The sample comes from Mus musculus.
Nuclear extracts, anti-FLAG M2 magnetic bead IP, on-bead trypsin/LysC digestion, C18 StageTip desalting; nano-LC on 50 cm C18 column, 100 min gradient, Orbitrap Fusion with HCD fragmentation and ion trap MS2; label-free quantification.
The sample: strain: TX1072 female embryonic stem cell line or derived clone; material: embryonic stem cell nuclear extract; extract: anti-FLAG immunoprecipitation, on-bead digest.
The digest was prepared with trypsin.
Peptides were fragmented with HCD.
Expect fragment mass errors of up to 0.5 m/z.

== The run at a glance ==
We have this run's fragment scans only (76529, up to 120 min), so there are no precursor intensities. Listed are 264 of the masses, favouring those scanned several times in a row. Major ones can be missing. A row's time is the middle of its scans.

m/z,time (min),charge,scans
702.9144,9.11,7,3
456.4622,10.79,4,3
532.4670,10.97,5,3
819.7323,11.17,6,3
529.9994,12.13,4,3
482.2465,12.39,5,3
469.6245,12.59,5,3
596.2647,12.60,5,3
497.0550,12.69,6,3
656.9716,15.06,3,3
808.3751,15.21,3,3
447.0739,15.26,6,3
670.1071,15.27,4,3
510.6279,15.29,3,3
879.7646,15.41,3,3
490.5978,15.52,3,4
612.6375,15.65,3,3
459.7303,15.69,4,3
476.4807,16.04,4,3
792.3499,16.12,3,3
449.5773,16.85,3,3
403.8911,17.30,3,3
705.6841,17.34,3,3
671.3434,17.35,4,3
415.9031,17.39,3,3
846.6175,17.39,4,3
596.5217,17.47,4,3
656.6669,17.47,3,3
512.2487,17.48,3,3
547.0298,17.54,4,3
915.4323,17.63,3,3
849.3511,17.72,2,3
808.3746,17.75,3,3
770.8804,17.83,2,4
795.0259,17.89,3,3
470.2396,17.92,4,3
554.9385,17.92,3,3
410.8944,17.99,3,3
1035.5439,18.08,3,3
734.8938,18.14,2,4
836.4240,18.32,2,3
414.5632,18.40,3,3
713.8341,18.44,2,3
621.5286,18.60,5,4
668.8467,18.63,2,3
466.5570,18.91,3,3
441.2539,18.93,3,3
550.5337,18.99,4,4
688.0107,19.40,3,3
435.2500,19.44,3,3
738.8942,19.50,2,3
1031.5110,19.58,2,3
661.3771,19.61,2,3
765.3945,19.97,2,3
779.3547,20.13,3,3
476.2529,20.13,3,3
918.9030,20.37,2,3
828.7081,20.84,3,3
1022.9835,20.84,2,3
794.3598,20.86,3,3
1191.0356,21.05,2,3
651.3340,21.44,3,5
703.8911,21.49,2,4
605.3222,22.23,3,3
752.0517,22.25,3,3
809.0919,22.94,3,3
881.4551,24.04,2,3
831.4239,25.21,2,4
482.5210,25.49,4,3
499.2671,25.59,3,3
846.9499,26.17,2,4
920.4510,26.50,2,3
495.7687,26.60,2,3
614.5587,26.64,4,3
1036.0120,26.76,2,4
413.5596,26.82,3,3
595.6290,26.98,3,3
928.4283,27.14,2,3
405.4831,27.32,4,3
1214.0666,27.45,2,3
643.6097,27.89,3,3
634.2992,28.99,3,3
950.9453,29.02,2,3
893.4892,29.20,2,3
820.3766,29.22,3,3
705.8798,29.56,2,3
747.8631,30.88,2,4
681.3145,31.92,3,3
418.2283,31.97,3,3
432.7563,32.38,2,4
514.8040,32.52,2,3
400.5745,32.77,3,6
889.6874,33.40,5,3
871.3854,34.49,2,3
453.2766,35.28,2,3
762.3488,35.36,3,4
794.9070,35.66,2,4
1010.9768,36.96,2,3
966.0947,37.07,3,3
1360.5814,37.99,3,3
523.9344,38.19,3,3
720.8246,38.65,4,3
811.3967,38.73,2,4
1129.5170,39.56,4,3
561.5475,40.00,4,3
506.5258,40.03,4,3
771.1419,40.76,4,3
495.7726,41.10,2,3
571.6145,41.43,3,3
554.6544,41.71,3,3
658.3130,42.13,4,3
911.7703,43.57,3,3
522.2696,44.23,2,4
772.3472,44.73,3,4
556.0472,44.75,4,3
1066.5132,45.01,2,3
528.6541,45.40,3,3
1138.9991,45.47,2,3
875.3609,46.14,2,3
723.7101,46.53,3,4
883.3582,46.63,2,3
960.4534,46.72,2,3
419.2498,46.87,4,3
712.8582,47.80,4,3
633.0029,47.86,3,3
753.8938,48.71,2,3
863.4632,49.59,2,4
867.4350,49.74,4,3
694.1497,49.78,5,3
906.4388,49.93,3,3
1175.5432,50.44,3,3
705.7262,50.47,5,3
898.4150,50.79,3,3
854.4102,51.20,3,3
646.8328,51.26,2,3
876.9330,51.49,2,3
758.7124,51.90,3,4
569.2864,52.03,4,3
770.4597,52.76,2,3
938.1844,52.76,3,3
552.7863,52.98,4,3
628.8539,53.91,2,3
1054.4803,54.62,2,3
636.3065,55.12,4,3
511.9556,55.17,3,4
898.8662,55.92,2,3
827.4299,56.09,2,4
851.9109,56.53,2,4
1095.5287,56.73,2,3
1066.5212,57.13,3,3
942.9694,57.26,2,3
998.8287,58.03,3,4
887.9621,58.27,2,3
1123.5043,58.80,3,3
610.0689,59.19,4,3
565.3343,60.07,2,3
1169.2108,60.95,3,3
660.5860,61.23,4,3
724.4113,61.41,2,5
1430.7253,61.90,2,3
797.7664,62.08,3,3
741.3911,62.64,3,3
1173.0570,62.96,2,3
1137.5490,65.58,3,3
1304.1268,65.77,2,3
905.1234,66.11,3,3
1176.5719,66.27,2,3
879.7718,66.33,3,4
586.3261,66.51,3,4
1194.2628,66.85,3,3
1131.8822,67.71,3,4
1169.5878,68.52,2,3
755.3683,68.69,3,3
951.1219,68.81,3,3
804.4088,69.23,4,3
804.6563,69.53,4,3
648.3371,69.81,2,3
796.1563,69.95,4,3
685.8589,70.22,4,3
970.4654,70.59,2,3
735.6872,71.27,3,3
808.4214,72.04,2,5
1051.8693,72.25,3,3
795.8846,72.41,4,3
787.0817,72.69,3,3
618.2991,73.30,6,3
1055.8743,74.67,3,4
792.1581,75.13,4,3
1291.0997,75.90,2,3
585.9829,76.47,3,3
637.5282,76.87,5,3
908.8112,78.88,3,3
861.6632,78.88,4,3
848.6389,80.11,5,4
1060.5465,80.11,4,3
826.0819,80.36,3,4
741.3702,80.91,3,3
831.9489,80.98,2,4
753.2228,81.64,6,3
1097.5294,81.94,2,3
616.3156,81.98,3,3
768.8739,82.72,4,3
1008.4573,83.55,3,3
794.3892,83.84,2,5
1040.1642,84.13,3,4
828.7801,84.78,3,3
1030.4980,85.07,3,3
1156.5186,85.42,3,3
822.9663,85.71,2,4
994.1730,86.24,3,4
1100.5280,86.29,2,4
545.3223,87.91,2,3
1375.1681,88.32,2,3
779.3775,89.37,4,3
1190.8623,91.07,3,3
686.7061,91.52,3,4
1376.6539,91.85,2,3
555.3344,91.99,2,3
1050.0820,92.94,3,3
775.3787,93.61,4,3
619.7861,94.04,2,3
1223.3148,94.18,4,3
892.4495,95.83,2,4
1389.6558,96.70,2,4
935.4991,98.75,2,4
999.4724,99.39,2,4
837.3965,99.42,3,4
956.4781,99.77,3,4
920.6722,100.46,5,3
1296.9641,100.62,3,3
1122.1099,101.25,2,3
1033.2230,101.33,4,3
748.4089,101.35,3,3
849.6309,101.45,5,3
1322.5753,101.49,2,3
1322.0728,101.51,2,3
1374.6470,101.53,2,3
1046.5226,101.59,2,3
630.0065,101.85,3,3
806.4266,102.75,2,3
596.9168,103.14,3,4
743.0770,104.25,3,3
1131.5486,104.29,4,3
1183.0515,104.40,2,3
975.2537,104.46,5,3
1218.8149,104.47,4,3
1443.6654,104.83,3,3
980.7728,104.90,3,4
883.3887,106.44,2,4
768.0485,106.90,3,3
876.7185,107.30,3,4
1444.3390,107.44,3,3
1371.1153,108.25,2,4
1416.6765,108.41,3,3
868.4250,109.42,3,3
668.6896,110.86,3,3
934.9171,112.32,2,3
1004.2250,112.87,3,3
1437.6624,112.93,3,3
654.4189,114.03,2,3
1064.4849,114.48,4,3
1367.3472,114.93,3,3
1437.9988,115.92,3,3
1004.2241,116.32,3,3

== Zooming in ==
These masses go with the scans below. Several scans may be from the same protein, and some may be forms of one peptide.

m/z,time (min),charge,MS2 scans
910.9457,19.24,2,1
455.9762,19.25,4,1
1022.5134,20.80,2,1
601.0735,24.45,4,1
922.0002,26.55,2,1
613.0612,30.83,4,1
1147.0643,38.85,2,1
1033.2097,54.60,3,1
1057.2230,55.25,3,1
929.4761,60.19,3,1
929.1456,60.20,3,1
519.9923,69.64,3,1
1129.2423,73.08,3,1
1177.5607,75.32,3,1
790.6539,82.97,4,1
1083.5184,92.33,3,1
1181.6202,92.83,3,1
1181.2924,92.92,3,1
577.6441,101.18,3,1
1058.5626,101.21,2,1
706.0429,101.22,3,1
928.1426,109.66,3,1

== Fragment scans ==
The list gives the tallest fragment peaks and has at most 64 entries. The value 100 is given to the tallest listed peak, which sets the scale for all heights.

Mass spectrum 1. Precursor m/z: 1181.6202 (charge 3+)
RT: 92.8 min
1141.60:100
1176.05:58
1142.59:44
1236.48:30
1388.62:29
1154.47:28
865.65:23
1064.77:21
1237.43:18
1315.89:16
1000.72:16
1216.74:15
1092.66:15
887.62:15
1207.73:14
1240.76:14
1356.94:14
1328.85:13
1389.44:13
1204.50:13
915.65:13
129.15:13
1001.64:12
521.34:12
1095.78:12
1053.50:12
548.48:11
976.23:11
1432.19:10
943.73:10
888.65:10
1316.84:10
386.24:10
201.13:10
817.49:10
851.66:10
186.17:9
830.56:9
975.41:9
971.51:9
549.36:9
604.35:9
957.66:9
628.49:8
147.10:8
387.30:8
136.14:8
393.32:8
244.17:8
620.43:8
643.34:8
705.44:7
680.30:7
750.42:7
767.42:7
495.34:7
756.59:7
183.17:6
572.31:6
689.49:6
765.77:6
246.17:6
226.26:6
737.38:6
Marked peaks: y1 (147.10), y2 (246.17), y3 (393.32), y4 (521.34), y5 (620.43), y7 (830.56), y8 (887.62), y9 (1000.72), y11 (1216.74), y12 (1315.89), y18(2+) (976.23), y22(2+) (1204.50), y27(2+) (1432.19), y29(3+) (1053.50), b2 (186.17), b4 (386.24), b6 (680.30), b7 (767.42), b16(2+) (865.65), b18(2+) (943.73), b23(2+) (1207.73), b25(2+) (1328.85), b7-17 (750.42), y1-18 or b3(2+) (129.15), precursor-18(3+) (1176.05), Y immonium (136.14), y8 isotope (888.65), y9 isotope (1001.64), y12 isotope (1316.84)
Peptide: ANAEYMSPSGKVPFIHVGNQ[+0.9840]VVSELGPIVQFVK, 20% / ANAEYMSPSGKVPFIHVGN[+0.9840]QVVSELGPIVQFVK, 20% / something else, 60%
Same sequence; the site is what is uncertain.

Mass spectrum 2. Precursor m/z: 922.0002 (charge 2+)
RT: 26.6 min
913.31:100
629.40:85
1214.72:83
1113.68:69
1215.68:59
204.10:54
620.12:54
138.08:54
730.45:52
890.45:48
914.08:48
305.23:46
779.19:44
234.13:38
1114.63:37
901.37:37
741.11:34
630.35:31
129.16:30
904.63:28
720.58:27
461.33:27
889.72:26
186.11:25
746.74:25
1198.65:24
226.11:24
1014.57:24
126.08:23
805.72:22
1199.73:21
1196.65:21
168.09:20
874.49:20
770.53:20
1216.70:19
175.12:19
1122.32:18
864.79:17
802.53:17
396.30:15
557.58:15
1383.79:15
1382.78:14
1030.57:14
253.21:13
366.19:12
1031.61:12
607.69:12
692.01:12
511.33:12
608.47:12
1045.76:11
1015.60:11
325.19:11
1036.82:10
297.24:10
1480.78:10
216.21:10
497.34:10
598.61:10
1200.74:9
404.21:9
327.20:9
Marked peaks: y2 (234.13), y3 (305.23), y4 (404.21), y5 (461.33), y7 (629.40), y8 (730.45), b8 (802.53), b9 (901.37), b10 (1014.57), b11 (1113.68), b11(2+) (557.58), b12 (1214.72), b14 (1382.78), b14(2+) (692.01), b15(2+) (720.58), b17(2+) (805.72), y1-18 (129.16), y2-18 (216.21), b2-17 (168.09), b12-18 (1196.65), precursor-18(2+) (913.31), y7 isotope (630.35), b10 isotope (1015.60), b11 isotope (1114.63), b12 isotope (1215.68), b14 isotope (1383.79)
Peptide: SPGSSRTEVLVTPAGVASK, 99%

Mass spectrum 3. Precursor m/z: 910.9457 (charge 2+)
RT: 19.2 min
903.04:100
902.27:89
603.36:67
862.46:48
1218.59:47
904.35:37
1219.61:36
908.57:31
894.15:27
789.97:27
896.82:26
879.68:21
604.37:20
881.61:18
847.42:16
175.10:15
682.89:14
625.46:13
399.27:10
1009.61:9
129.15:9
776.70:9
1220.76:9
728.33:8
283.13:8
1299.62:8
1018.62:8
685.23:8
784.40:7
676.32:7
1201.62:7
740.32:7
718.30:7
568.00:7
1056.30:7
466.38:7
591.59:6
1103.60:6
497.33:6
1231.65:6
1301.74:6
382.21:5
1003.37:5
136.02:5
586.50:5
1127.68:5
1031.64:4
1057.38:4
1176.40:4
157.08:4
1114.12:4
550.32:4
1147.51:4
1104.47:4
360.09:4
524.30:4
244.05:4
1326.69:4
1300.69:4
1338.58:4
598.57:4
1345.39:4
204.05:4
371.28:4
Marked peaks: y1 (175.10), y5 (603.36), y6 (718.30), y7 (847.42), y12(2+) (776.70), b3 (399.27), b8 (1103.60), b9 (1218.59), y1-18 (157.08), b3-17 (382.21), b9-17 (1201.62), a1 (129.15), a3 (371.28), precursor-18(2+) (902.27), Y immonium (136.02), y5 isotope (604.37), b8 isotope (1104.47), b9 isotope (1219.61)
Peptide: RIEQHYFEDWGKGR, 99%

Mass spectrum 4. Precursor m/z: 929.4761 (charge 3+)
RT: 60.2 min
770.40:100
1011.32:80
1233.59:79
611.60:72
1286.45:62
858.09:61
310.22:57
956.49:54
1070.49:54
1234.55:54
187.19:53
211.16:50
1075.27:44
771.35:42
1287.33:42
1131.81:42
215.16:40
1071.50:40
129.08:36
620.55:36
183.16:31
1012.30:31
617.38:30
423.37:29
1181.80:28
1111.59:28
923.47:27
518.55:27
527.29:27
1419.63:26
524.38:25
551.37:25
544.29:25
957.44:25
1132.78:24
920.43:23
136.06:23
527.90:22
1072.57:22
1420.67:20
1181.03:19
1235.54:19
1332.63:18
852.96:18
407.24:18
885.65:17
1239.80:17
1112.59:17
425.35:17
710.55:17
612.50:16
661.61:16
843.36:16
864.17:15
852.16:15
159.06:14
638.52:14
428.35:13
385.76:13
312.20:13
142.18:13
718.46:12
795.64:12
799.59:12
Marked peaks: y3 (407.24), y4 (544.29), y6 (770.40), y6(2+) (385.76), y8 (956.49), y9 (1070.49), y10 (1233.59), y10(2+) (617.38), y11 (1332.63), y12 (1419.63), y12(2+) (710.55), y18(2+) (1011.32), y19(2+) (1075.27), y20(2+) (1131.81), y23(2+) (1286.45), b2 (215.16), b3 (312.20), b4 (425.35), b5 (524.38), y1-18 (129.08), y4-17 (527.29), a2 (187.19), y15-18(2+) or y23-18(3+) (852.16), precursor-18(3+) (923.47), Y immonium (136.06), y6 isotope (771.35), y8 isotope (957.44), y9 isotope (1071.50), y10 isotope (1234.55), y12 isotope (1420.67)
Peptide: LTPLVLKPFGN[+0.9840]SVSVYNGEPEHMEK, 50% / LTPLVLKPFGNSVSVYN[+0.9840]GEPEHMEK, 40%
Same sequence; the site is what is uncertain.

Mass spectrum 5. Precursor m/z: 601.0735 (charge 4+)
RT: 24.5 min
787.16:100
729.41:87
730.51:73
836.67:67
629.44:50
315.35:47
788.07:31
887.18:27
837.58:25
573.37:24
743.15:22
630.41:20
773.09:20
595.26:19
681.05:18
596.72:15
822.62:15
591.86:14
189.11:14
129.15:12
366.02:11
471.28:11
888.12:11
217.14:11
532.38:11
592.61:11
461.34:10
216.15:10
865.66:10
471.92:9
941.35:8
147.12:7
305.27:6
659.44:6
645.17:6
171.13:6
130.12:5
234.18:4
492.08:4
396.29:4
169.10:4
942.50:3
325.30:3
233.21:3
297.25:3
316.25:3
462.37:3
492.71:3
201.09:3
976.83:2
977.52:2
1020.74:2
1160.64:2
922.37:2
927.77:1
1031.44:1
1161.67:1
Relative to scan 2, the neutral mass is about 558.28 Da heavier. The peaks in common include scan 2's y2, y3, y5 and y7. Moved by the same mass, divided by the ion's charge: that scan's b11(2+) to 836.67 (b16(2+) here).
Marked peaks: y1 (147.12), y2 (234.18), y3 (305.27), y5 (461.34), y6 (532.38), y7 (629.44), y7(2+) (315.35), y8(2+) (366.02), y10(2+) (471.92), y22(3+) (729.41), b2 (217.14), b13(2+) (681.05), b15(2+) (787.16), b16(2+) (836.67), b17(2+) (887.18), b17(3+) (591.86), y1-18 (129.15), y2-18 (216.15), a2 (189.11), precursor-18(4+) (596.72), y5 isotope (462.37), y7 isotope (630.41)
Peptide: SESVRSPGSSRTEVLVTPAGVASK, 99%

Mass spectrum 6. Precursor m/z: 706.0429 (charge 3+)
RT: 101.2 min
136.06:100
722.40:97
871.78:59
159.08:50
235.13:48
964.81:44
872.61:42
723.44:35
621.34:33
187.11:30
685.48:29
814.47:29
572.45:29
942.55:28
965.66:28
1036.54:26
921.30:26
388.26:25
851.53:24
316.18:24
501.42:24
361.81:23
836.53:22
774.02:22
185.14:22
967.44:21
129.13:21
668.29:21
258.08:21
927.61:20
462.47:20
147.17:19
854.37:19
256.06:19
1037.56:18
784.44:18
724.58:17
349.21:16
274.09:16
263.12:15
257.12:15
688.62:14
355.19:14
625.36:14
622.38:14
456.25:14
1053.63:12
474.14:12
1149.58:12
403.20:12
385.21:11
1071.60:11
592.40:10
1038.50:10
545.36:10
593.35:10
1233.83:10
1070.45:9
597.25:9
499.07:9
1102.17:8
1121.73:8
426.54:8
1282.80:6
Marked peaks: y1 (147.17), y3 (388.26), y4 (501.42), y5 (572.45), y6 (685.48), y7 (814.47), y8 (942.55), y10 (1233.83), y16(2+) (927.61), b2 (263.12), y1-18 (129.13), y9-17 (1053.63), a2 (235.13), Y immonium (136.06)
Peptide: VYPFASAFYQQELALLQK, 99%

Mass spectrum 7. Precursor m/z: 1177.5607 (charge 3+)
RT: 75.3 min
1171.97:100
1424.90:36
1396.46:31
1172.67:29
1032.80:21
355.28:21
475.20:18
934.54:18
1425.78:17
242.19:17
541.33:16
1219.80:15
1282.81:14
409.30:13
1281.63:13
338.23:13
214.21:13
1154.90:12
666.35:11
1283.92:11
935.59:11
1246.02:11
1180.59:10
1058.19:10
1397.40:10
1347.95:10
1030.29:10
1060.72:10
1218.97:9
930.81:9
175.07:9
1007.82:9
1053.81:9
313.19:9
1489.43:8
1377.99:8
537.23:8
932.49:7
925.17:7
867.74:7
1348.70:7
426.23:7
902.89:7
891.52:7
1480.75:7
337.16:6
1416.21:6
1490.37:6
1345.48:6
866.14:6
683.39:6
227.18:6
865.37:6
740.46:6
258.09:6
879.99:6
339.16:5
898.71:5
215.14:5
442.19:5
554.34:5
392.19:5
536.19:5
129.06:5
Marked peaks: y1 (175.07), y4 (475.20), y10(2+) (541.33), y12 (1281.63), y17(2+) (932.49), y19(2+) (1032.80), y21(2+) (1154.90), y22(2+) (1218.97), y24(2+) (1347.95), y25(2+) (1396.46), y26(2+) (1424.90), y27(2+) (1489.43), b2 (242.19), b3 (355.28), b4 (426.23), b5 (554.34), b6 (683.39), b7 (740.46), b3-18 (337.16), b3-17 (338.23), b4-17 (409.30), b5-17 (537.23), b6-17 (666.35), a2 (214.21), precursor-18(3+) (1171.97)
Peptide: QLLAQEGPEQEEDAEELRALPCPPPSLDGENR, 99%

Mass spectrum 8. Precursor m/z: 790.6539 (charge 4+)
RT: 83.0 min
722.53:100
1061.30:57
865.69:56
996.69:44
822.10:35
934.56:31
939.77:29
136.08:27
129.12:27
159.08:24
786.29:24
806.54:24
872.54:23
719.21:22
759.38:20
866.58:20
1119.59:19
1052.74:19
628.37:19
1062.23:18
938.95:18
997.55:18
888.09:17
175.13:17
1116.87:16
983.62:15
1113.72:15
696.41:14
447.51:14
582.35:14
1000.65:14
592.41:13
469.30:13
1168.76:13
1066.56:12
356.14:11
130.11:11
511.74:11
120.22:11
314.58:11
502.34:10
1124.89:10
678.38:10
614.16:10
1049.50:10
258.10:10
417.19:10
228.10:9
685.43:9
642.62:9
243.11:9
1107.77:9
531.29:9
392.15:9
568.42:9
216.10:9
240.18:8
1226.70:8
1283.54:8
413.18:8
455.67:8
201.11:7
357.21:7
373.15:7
Marked peaks: y1 (175.13), y3 (373.15), y4 (502.34), y7 (872.54), y8 (1000.65), y9 (1113.72), y10 (1226.70), y14(2+) (822.10), y15(2+) (865.69), y16(2+) (938.95), y17(2+) (996.69), y18(2+) (1061.30), b3 (356.14), b4 (469.30), b5 (582.35), b6 (696.41), b11 (1283.54), b11(2+) (642.62), y8-17 (983.62), b2-18 (201.11), y10(2+) or y5-17 (614.16), b6-18 or y11(2+) (678.38), y6 or b13(2+) (759.38), y20(2+) or b10 (1168.76)
Peptide: FAHLLNQSQEDFSAESELLKLQEEVVR, 99%

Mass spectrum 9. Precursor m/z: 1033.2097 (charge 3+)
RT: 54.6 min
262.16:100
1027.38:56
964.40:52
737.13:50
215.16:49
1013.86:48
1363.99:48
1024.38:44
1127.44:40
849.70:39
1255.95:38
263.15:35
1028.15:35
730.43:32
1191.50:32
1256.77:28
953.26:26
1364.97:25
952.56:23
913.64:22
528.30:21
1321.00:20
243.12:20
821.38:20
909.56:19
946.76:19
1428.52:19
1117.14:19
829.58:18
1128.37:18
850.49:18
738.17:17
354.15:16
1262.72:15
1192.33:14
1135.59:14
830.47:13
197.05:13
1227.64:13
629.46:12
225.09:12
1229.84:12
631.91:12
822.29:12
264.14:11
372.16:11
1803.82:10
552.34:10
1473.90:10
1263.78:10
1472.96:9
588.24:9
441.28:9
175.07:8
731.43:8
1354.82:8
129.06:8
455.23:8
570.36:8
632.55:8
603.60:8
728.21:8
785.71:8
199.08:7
Marked peaks: y4 (528.30), y5 (629.46), y6 (730.43), y7 (829.58), y11 (1262.72), y11(2+) (631.91), y13 (1472.96), y13(2+) (737.13), y15(2+) (821.38), y16(2+) (849.70), y17(2+) (913.64), y18(2+) (964.40), y19(2+) (1013.86), y21(2+) (1127.44), y22(2+) (1191.50), y23(2+) (1255.95), y25(2+) (1363.99), y26(2+) (1428.52), y26(3+) (952.56), b2 (243.12), b3 (372.16), b5 (588.24), y1-18 (129.06), y25-18(2+) (1354.82), b2-18 (225.09), b3-18 (354.15), b4-18 (441.28), b5-18 (570.36), a2 (215.16), b17-18(2+) or y25(3+) (909.56), b18(2+) or y26-18(3+) (946.76), precursor-18(3+) (1027.38), y6 isotope (731.43), y11 isotope (1263.78), y13 isotope (1473.90)
Peptide: EIESEEQNLVTKGPAPLGTFQVTTPQRK, 99%

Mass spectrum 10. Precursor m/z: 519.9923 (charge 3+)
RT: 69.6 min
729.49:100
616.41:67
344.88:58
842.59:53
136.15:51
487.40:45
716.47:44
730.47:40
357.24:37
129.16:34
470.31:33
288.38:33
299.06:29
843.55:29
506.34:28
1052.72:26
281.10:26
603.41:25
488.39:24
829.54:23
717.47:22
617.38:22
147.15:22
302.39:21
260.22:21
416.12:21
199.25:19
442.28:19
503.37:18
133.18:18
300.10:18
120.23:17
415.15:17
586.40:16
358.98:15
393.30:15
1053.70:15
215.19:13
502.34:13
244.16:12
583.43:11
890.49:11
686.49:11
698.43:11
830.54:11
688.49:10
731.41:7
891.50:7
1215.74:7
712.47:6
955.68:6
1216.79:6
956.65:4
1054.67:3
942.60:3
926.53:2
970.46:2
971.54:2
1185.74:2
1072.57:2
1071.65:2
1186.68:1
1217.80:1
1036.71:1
Marked peaks: y1 (147.15), y2 (260.22), y4 (487.40), y4(2+) (244.16), y5 (616.41), y6 (729.49), y7 (842.59), y8 (955.68), y9 (1052.72), y10 (1215.74), b2 (215.19), b4 (506.34), b5 (603.41), b5(2+) (302.39), b6 (716.47), b6(2+) (358.98), b7 (829.54), b7(2+) (415.15), b8 (942.60), b9 (1071.65), b10 (1185.74), y1-18 (129.16), y4-17 (470.31), y6-17 (712.47), b5-17 (586.40), b6-18 (698.43), Y immonium (136.15), y5 isotope (617.38), b6 isotope (717.47), y6 isotope (730.47), b7 isotope (830.54), y7 isotope (843.55), y8 isotope (956.65), b10 isotope (1186.68), y10 isotope (1216.79)
Peptide: LTKYPLLLENIIK, 99%

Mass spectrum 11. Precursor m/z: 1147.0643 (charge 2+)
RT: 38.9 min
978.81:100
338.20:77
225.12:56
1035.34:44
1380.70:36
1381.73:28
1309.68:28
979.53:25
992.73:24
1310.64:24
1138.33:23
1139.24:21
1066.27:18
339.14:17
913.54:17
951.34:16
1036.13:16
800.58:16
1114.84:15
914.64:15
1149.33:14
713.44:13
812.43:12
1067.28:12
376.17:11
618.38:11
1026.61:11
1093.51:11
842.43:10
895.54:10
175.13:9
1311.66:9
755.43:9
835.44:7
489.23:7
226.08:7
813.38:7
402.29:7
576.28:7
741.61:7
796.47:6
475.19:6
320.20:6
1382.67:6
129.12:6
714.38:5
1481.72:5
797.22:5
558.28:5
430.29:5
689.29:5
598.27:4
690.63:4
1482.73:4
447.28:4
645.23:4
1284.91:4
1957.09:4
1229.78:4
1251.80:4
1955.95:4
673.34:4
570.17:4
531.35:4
Marked peaks: y1 (175.13), y3 (402.29), y4 (531.35), y5 (618.38), y6 (755.43), y7 (842.43), y9 (1026.61), y12 (1380.70), y13 (1481.72), y13(2+) (741.61), y17 (1955.95), y17(2+) (978.81), y18(2+) (1035.34), b2 (225.12), b3 (338.20), b5 (598.27), b6 (713.44), b7 (812.43), b8 (913.54), b3-18 (320.20), b8-18 (895.54), precursor-18(2+) (1138.33), b6 isotope (714.38), b7 isotope (813.38), y12 isotope (1381.73), y13 isotope (1482.73), y17 isotope (1957.09)
Peptide: SHLPYDVTPEQALSHSEVQR, 99%

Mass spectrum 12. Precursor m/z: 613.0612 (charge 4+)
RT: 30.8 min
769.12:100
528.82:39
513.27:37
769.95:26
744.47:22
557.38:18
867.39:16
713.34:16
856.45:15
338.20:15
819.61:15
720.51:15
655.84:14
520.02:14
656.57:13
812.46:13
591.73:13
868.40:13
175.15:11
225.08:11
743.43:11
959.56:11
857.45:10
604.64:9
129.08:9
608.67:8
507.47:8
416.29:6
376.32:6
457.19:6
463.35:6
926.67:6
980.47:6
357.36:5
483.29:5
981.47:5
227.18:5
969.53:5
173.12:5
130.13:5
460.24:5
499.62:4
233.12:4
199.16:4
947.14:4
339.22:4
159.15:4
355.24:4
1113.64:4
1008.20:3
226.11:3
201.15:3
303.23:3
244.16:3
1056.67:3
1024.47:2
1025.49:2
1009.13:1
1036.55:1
Relative to scan 11, the neutral mass is about 156.10 Da heavier. The peaks in common include scan 11's b2, b3, b6, b7 and y1. Moved by the same mass, divided by the ion's charge: scan 11's y13(2+) to 819.61 (y14(2+) here), y17(2+) to 1056.67 (y18(2+) here).
Marked peaks: y1 (175.15), y10(2+) (591.73), y11(2+) (655.84), y12(2+) (720.51), y13(2+) (769.12), y13(3+) (513.27), y14(2+) (819.61), y16(2+) (926.67), y17(2+) (1008.20), y18(2+) (1056.67), b2 (225.08), b3 (338.20), b6 (713.34), b6(2+) (357.36), b7 (812.46), b8(2+) (457.19), y8-18 (980.47)
Peptide: SHLPYDVTPEQALSHSEVQRR, 99%

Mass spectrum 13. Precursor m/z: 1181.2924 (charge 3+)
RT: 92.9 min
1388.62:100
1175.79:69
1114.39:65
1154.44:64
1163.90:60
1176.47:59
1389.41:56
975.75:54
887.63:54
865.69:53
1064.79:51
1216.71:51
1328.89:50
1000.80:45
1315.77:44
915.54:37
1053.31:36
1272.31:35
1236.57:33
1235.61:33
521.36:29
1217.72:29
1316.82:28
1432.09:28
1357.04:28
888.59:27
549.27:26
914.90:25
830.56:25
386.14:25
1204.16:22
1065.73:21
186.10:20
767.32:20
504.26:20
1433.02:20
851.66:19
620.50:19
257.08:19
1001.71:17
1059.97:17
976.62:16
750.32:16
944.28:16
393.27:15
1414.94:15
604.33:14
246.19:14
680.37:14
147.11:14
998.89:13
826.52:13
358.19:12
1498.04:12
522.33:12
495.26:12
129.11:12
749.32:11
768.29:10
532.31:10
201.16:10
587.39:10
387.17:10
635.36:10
Marked peaks: y1 (147.11), y2 (246.19), y3 (393.27), y4 (521.36), y5 (620.50), y7 (830.56), y8 (887.63), y11 (1216.71), y12 (1315.77), y13 (1414.94), y18(2+) (975.75), y21(2+) (1154.44), y22(2+) (1204.16), y26(2+) (1388.62), y27(2+) (1432.09), y28(3+) (998.89), y29(3+) (1053.31), b2 (186.10), b3 (257.08), b4 (386.14), b5 (549.27), b6 (680.37), b7 (767.32), b12 (1235.61), b16(2+) (865.69), b17(2+) (914.90), b20(2+) (1064.79), b21(2+) (1114.39), b22(2+) (1163.90), b26(2+) (1357.04), b5-17 (532.31), b7-18 (749.32), b7-17 (750.32), a4 (358.19), y1-18 or b3(2+) (129.11), y9 or b19(2+) (1000.80), y4 isotope (522.33), b7 isotope (768.29), y8 isotope (888.59), y11 isotope (1217.72), y12 isotope (1316.82)
Peptide: ANAEYMSPSGKVPFIHVGNQVVSELGPIVQFVK, 99%

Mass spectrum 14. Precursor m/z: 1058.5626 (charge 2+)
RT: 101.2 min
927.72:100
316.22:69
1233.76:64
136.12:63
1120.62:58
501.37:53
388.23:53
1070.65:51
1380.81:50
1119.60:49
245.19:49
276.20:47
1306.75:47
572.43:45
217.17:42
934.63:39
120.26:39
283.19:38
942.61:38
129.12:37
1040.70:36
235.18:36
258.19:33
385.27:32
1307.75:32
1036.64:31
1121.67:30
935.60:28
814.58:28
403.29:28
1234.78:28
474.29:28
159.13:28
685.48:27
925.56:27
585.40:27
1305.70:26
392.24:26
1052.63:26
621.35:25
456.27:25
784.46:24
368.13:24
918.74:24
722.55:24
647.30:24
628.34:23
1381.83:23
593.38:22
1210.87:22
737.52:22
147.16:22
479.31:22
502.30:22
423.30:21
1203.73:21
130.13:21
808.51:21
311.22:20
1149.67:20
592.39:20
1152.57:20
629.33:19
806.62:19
The same neutral mass as scan 6, at another charge and at about the same time. Shared peaks include scan 6's y3, y4, y5, y6, y7, y8, y10 and y16(2+).
Marked peaks: y1 (147.16), y3 (388.23), y4 (501.37), y5 (572.43), y6 (685.48), y7 (814.58), y8 (942.61), y9 (1070.65), y10 (1233.76), y11 (1380.81), y16(2+) (927.72), y1-18 (129.12), y2-17 (258.19), y8-17 (925.56), y9-18 (1052.63), y16-18(2+) (918.74), b2-18 (245.19), b6-18 (647.30), a2 (235.18), a4 (479.31), F immonium (120.26), Y immonium (136.12), y4 isotope (502.30), y10 isotope (1234.78), y11 isotope (1381.83)
Peptide: VYPFASAFYQQELALLQK, 99%

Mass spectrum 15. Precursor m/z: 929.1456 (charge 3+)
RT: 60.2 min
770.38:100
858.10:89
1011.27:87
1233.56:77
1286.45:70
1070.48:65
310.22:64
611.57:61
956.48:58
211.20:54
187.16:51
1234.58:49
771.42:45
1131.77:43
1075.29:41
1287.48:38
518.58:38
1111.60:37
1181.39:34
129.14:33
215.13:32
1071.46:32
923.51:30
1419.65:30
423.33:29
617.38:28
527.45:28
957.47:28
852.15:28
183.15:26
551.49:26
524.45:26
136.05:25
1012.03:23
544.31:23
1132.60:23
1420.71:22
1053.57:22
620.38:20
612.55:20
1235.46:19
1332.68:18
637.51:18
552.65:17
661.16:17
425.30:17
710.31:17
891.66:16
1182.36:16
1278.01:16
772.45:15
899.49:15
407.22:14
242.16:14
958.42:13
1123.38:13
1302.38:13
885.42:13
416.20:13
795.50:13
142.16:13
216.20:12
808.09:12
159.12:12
Marked peaks: y3 (407.22), y4 (544.31), y6 (770.38), y7 (899.49), y8 (956.48), y9 (1070.48), y10 (1233.56), y10(2+) (617.38), y11 (1332.68), y12 (1419.65), y12(2+) (710.31), y18(2+) (1011.27), y19(2+) (1075.29), y20(2+) (1131.77), y21(2+) (1181.39), y23(2+) (1286.45), y23(3+) (858.10), y24(3+) (891.66), b2 (215.13), b4 (425.30), b5 (524.45), b6 (637.51), y1-18 (129.14), a2 (187.16), precursor-18(3+) (923.51), Y immonium (136.05), y6 isotope (771.42), y8 isotope (957.47), y9 isotope (1071.46), y10 isotope (1234.58), y12 isotope (1420.71)
Peptide: LTPLVLKPFGNSVSVYNGEPEHMEK, 99%

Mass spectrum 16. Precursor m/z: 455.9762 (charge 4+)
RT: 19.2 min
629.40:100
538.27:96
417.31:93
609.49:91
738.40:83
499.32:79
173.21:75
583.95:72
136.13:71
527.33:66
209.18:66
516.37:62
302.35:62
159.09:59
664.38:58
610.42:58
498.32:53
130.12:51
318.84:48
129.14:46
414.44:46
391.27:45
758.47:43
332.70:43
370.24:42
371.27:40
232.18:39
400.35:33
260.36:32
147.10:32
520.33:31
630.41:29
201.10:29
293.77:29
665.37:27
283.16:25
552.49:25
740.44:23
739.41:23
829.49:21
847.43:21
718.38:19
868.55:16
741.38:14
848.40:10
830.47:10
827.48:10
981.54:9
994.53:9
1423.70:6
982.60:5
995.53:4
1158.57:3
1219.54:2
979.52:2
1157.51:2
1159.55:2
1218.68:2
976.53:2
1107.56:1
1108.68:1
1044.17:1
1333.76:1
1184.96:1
The same neutral mass as scan 3, at another charge and at about the same time. The peaks in common include that scan's b9, y6 and y7.
Marked peaks: y2 (232.18), y4 (417.31), y4(2+) (209.18), y5(2+) (302.35), y6 (718.38), y7 (847.43), y7(3+) (283.16), y8 (994.53), y9 (1157.51), b4 (527.33), b5 (664.38), b6 (827.48), b6(2+) (414.44), b8(2+) (552.49), b9 (1218.68), y7-18 (829.49), a1 (129.14), Y immonium (136.13), W immonium (159.09), b5 isotope (665.37), y7-18 isotope (830.47), y7 isotope (848.40), y8 isotope (995.53)
Peptide: RIEQHYFEDWGKGR, 99%

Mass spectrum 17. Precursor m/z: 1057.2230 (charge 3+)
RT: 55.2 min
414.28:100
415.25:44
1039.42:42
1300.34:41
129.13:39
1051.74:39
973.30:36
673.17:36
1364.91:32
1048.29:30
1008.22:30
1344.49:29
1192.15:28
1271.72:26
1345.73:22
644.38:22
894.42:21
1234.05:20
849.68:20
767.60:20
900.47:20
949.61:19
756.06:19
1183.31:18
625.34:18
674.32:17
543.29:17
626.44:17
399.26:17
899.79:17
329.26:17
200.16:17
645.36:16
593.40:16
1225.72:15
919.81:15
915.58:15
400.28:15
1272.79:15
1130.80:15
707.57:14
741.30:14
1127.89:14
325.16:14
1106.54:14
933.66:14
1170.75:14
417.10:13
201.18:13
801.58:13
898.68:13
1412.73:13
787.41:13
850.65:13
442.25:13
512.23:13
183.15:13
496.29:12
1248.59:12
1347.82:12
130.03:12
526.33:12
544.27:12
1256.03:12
Marked peaks: y12 (1344.49), y16(2+) (849.68), y17(2+) (900.47), y18(2+) (949.61), y23(2+) (1256.03), b2 (200.16), b3 (329.26), b4 (442.25), b7 (787.41), b11 (1271.72), b22(2+) (1170.75), b2-17 (183.15), b23-18(2+) (1225.72), a4 (414.28), a5 (543.29), y12(2+) or b19-18(3+) (673.17), b11 isotope (1272.79)
Peptide: AKEIESEEQNLVTKGPAPLGTFQVTTPQR selected as M+1, 50% / AKEIESEEQNLVTKGPAPLGTFQ[+0.9840]VTTPQR, 25% / something else, 25%
The 1 Da shift has two readings: isotope or deamidation.

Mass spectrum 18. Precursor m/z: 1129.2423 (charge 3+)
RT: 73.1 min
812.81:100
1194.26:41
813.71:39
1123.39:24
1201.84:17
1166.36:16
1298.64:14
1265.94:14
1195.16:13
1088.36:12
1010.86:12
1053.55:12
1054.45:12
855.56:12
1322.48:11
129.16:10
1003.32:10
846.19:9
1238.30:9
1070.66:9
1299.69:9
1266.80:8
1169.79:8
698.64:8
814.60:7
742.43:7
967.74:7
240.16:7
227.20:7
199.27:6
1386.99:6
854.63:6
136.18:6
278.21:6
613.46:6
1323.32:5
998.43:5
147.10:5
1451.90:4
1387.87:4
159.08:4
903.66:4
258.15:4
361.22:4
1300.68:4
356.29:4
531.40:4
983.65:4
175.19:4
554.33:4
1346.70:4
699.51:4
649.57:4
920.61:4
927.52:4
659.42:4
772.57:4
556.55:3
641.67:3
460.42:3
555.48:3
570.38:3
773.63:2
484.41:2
Marked peaks: y1 (175.19), y2 (361.22), y3 (460.42), y4 (531.40), y5 (659.42), y6 (772.57), y14(2+) (846.19), y17(2+) (1003.32), y19(2+) (1088.36), y21(2+) (1166.36), y22(2+) (1201.84), y23(2+) (1265.94), y24(2+) (1322.48), y25(2+) (1386.99), y27(3+) (1010.86), b2 (227.20), b3 (356.29), b4 (484.41), b5 (613.46), b6 (742.43), b7 (855.56), b8 (983.65), b10(2+) (556.55), b14 (1451.90), a2 (199.27), b20-18(2+) or y28(3+) (1053.55), W immonium (159.08)
Peptide: LLEKEEIQAGVAVANEKGDEEQTMLQAVWR selected as M+1, 60% / LLEKEEIQAGVAVAN[+0.9840]EKGDEEQTMLQAVWR, 35%
The 1 Da shift has two readings: isotope or deamidation.

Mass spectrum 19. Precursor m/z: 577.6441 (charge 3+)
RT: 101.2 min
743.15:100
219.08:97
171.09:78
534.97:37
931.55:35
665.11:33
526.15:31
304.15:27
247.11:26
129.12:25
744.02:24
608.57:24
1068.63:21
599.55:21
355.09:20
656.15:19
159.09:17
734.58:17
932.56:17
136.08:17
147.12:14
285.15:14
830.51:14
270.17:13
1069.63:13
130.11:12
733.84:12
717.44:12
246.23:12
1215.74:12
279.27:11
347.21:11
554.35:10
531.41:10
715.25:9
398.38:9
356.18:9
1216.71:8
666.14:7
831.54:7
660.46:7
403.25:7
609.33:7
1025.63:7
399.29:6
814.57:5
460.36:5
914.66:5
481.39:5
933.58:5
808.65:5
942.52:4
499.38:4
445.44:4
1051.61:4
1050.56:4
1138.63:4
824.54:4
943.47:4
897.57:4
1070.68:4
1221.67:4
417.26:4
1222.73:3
Marked peaks: y1 (147.12), y2 (246.23), y3 (347.21), y4 (460.36), y6 (717.44), y7 (830.51), y8 (931.55), y9 (1068.63), y9(2+) (534.97), y10 (1215.74), y10(2+) (608.57), y11(2+) (665.11), y13(2+) (743.15), y14(2+) (808.65), b2 (247.11), b3 (304.15), b4 (403.25), y1-18 (129.12), y9-18 (1050.56), y9-17 (1051.61), y10-18(2+) (599.55), y11-18(2+) (656.15), a2 (219.08), b13-18(2+) or y13-17(2+) (734.58), y7 isotope (831.54), y8 isotope (932.56), y9 isotope (1069.63), y10 isotope (1216.71)
Peptide: DMGVIFHTIEQLTVK, 99%

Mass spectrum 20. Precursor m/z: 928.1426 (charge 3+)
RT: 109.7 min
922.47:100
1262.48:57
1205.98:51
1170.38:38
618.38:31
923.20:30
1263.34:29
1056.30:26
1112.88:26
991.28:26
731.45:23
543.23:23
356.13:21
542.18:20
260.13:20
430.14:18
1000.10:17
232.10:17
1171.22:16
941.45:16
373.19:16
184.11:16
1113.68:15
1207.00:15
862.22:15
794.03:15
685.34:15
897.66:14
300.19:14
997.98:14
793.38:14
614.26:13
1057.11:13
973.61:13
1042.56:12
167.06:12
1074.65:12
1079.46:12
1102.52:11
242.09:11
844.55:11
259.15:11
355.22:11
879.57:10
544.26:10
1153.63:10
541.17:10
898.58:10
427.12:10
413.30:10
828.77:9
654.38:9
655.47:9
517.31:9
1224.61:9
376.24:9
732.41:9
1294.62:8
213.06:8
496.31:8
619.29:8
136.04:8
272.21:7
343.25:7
Marked peaks: y2 (272.21), y3 (343.25), y4 (430.14), y5 (517.31), y5(2+) (259.15), y6 (618.38), y7 (731.45), y8 (844.55), y9 (973.61), y10 (1102.52), y15(2+) (793.38), y16(2+) (862.22), y19(2+) (1056.30), y20(2+) (1112.88), y21(2+) (1170.38), y22(2+) (1205.98), y23(2+) (1262.48), b2 (260.13), b3 (373.19), b11 (1294.62), b2-18 (242.09), b3-18 (355.22), b5-18 (541.17), b6-18 (654.38), b9-18 (1042.56), a2 (232.10), precursor-18(3+) (922.47), y6 isotope (619.29), y7 isotope (732.41)
Peptide: QMLADLIQFHPGESLEEILTSSAPR, 99%

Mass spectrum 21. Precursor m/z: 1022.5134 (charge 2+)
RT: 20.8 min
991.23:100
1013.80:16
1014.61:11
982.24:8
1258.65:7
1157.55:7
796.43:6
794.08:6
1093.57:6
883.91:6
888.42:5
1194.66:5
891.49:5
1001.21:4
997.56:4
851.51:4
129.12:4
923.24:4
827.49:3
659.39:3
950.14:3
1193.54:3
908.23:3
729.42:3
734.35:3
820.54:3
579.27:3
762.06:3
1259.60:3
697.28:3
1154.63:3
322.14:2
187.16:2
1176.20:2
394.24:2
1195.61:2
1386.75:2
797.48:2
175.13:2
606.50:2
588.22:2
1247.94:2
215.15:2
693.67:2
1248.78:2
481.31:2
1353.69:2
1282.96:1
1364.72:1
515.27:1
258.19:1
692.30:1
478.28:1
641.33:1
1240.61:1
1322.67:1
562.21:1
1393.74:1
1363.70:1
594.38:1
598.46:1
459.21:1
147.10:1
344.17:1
Marked peaks: y6 (734.35), b4 (394.24), b8 (796.43), y1-18 (129.12), b12-17 (1193.54), b8 isotope (797.48)
Peptide: AKGHSLSDGLDEVQKAEMK selected as M+1, 90%

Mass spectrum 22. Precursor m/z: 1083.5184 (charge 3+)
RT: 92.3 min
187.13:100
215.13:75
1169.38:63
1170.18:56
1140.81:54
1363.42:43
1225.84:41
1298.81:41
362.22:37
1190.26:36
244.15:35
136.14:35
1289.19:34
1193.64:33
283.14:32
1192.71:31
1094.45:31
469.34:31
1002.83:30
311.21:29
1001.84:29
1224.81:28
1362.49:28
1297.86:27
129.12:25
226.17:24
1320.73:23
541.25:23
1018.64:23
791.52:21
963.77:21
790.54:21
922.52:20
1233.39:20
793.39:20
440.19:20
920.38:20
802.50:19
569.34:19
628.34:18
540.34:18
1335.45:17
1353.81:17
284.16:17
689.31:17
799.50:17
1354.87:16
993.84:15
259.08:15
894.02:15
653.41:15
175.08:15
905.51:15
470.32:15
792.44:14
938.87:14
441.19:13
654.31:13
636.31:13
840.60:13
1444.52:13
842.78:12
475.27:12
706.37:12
Marked peaks: y2 (244.15), y4 (469.34), y5 (540.34), y6 (653.41), y7 (790.54), y8 (905.51), y9 (1018.64), y11 (1192.71), y12 (1320.73), y16(2+) (920.38), y17(2+) (1001.84), y19(2+) (1140.81), y20(2+) (1169.38), y21(2+) (1233.39), y22(2+) (1297.86), y23(2+) (1362.49), b2 (215.13), b3 (362.22), y1-18 (129.12), y2-18 (226.17), b5-18 (636.31), a2 (187.13), Y immonium (136.14)
Peptide: TIFYEEQGDYYNQYIQACLDHLAPKPK selected as M+1, 30% / TIFYEEQGDYYN[+0.9840]QYIQACLDHLAPKPK, 25% / TIFYEEQGDYYNQ[+0.9840]YIQACLDHLAPKPK, 20% / TIFYEEQGDYYNQYIQ[+0.9840]ACLDHLAPKPK, 5% / something else, 20%

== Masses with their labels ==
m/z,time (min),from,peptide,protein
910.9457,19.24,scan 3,RIEQHYFEDWGKGR,Mtx2
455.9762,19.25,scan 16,RIEQHYFEDWGKGR,Mtx2
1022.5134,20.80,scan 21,AKGHSLSDGLDEVQKAEMK selected as M+1,Mtx2
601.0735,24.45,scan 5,SESVRSPGSSRTEVLVTPAGVASK,Lad1
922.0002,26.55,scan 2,SPGSSRTEVLVTPAGVASK,Lad1
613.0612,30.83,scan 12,SHLPYDVTPEQALSHSEVQRR,Iqgap3
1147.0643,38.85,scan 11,SHLPYDVTPEQALSHSEVQR,Iqgap3
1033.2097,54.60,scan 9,EIESEEQNLVTKGPAPLGTFQVTTPQRK,Lbr
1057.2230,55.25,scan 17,AKEIESEEQNLVTKGPAPLGTFQVTTPQR selected as M+1 (uncertain),"Lbr, if the peptide is right"
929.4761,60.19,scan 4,LTPLVLKPFGN[+0.9840]SVSVYNGEPEHMEK (site uncertain),Lbr
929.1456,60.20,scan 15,LTPLVLKPFGNSVSVYNGEPEHMEK,Lbr
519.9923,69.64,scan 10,LTKYPLLLENIIK,Arhgef11
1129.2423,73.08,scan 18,LLEKEEIQAGVAVANEKGDEEQTMLQAVWR selected as M+1 (uncertain),Iqgap3
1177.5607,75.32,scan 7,QLLAQEGPEQEEDAEELRALPCPPPSLDGENR,Arhgef11
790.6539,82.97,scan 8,FAHLLNQSQEDFSAESELLKLQEEVVR,Iqgap3
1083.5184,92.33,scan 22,TIFYEEQGDYYNQYIQACLDHLAPKPK selected as M+1 (only a guess),"Iqgap3, if the peptide is right"
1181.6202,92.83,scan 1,ANAEYMSPSGKVPFIHVGNQ[+0.9840]VVSELGPIVQFVK (only a guess),"Mtx2, if the peptide is right"
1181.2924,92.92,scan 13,ANAEYMSPSGKVPFIHVGNQVVSELGPIVQFVK,Mtx2
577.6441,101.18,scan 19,DMGVIFHTIEQLTVK,Arhgef11
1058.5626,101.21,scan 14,VYPFASAFYQQELALLQK,Iqgap3
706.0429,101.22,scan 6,VYPFASAFYQQELALLQK,Iqgap3
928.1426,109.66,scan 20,QMLADLIQFHPGESLEEILTSSAPR,Iqgap3

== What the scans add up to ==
- Scans 2 and 5: 2 peptides of Ladinin-1 (Lad1, P57016). These scans cover residues 429-452 of its 528 residues.
- Scans 3, 13, 16 and 21: 3 peptides of Metaxin-2 (Mtx2, O88441). These scans cover residues 61-112 and 248-261 of its 263 residues. Scan 1 may belong here too.
- Scans 4, 9 and 15: 2 peptides of Delta(14)-sterol reductase LBR (Lbr, Q3U9G9). These scans cover residues 127-151 and 189-216 of its 626 residues. Scan 17 may belong here too.
- Scans 6, 8, 11, 12, 14, 18 and 20: 6 peptides of IQ motif containing GTPase activating protein 3 (Iqgap3, F8VQ29). These scans cover residues 354-383, 410-427, 858-884, 1095-1115 and 1372-1396 of its 1632 residues. Scan 22 may belong here too.
- Scans 7, 10 and 19: 3 peptides of Rho guanine nucleotide exchange factor 11 (Arhgef11, Q68FM7). These scans cover residues 912-924, 1173-1204 and 1451-1465 of its 1552 residues.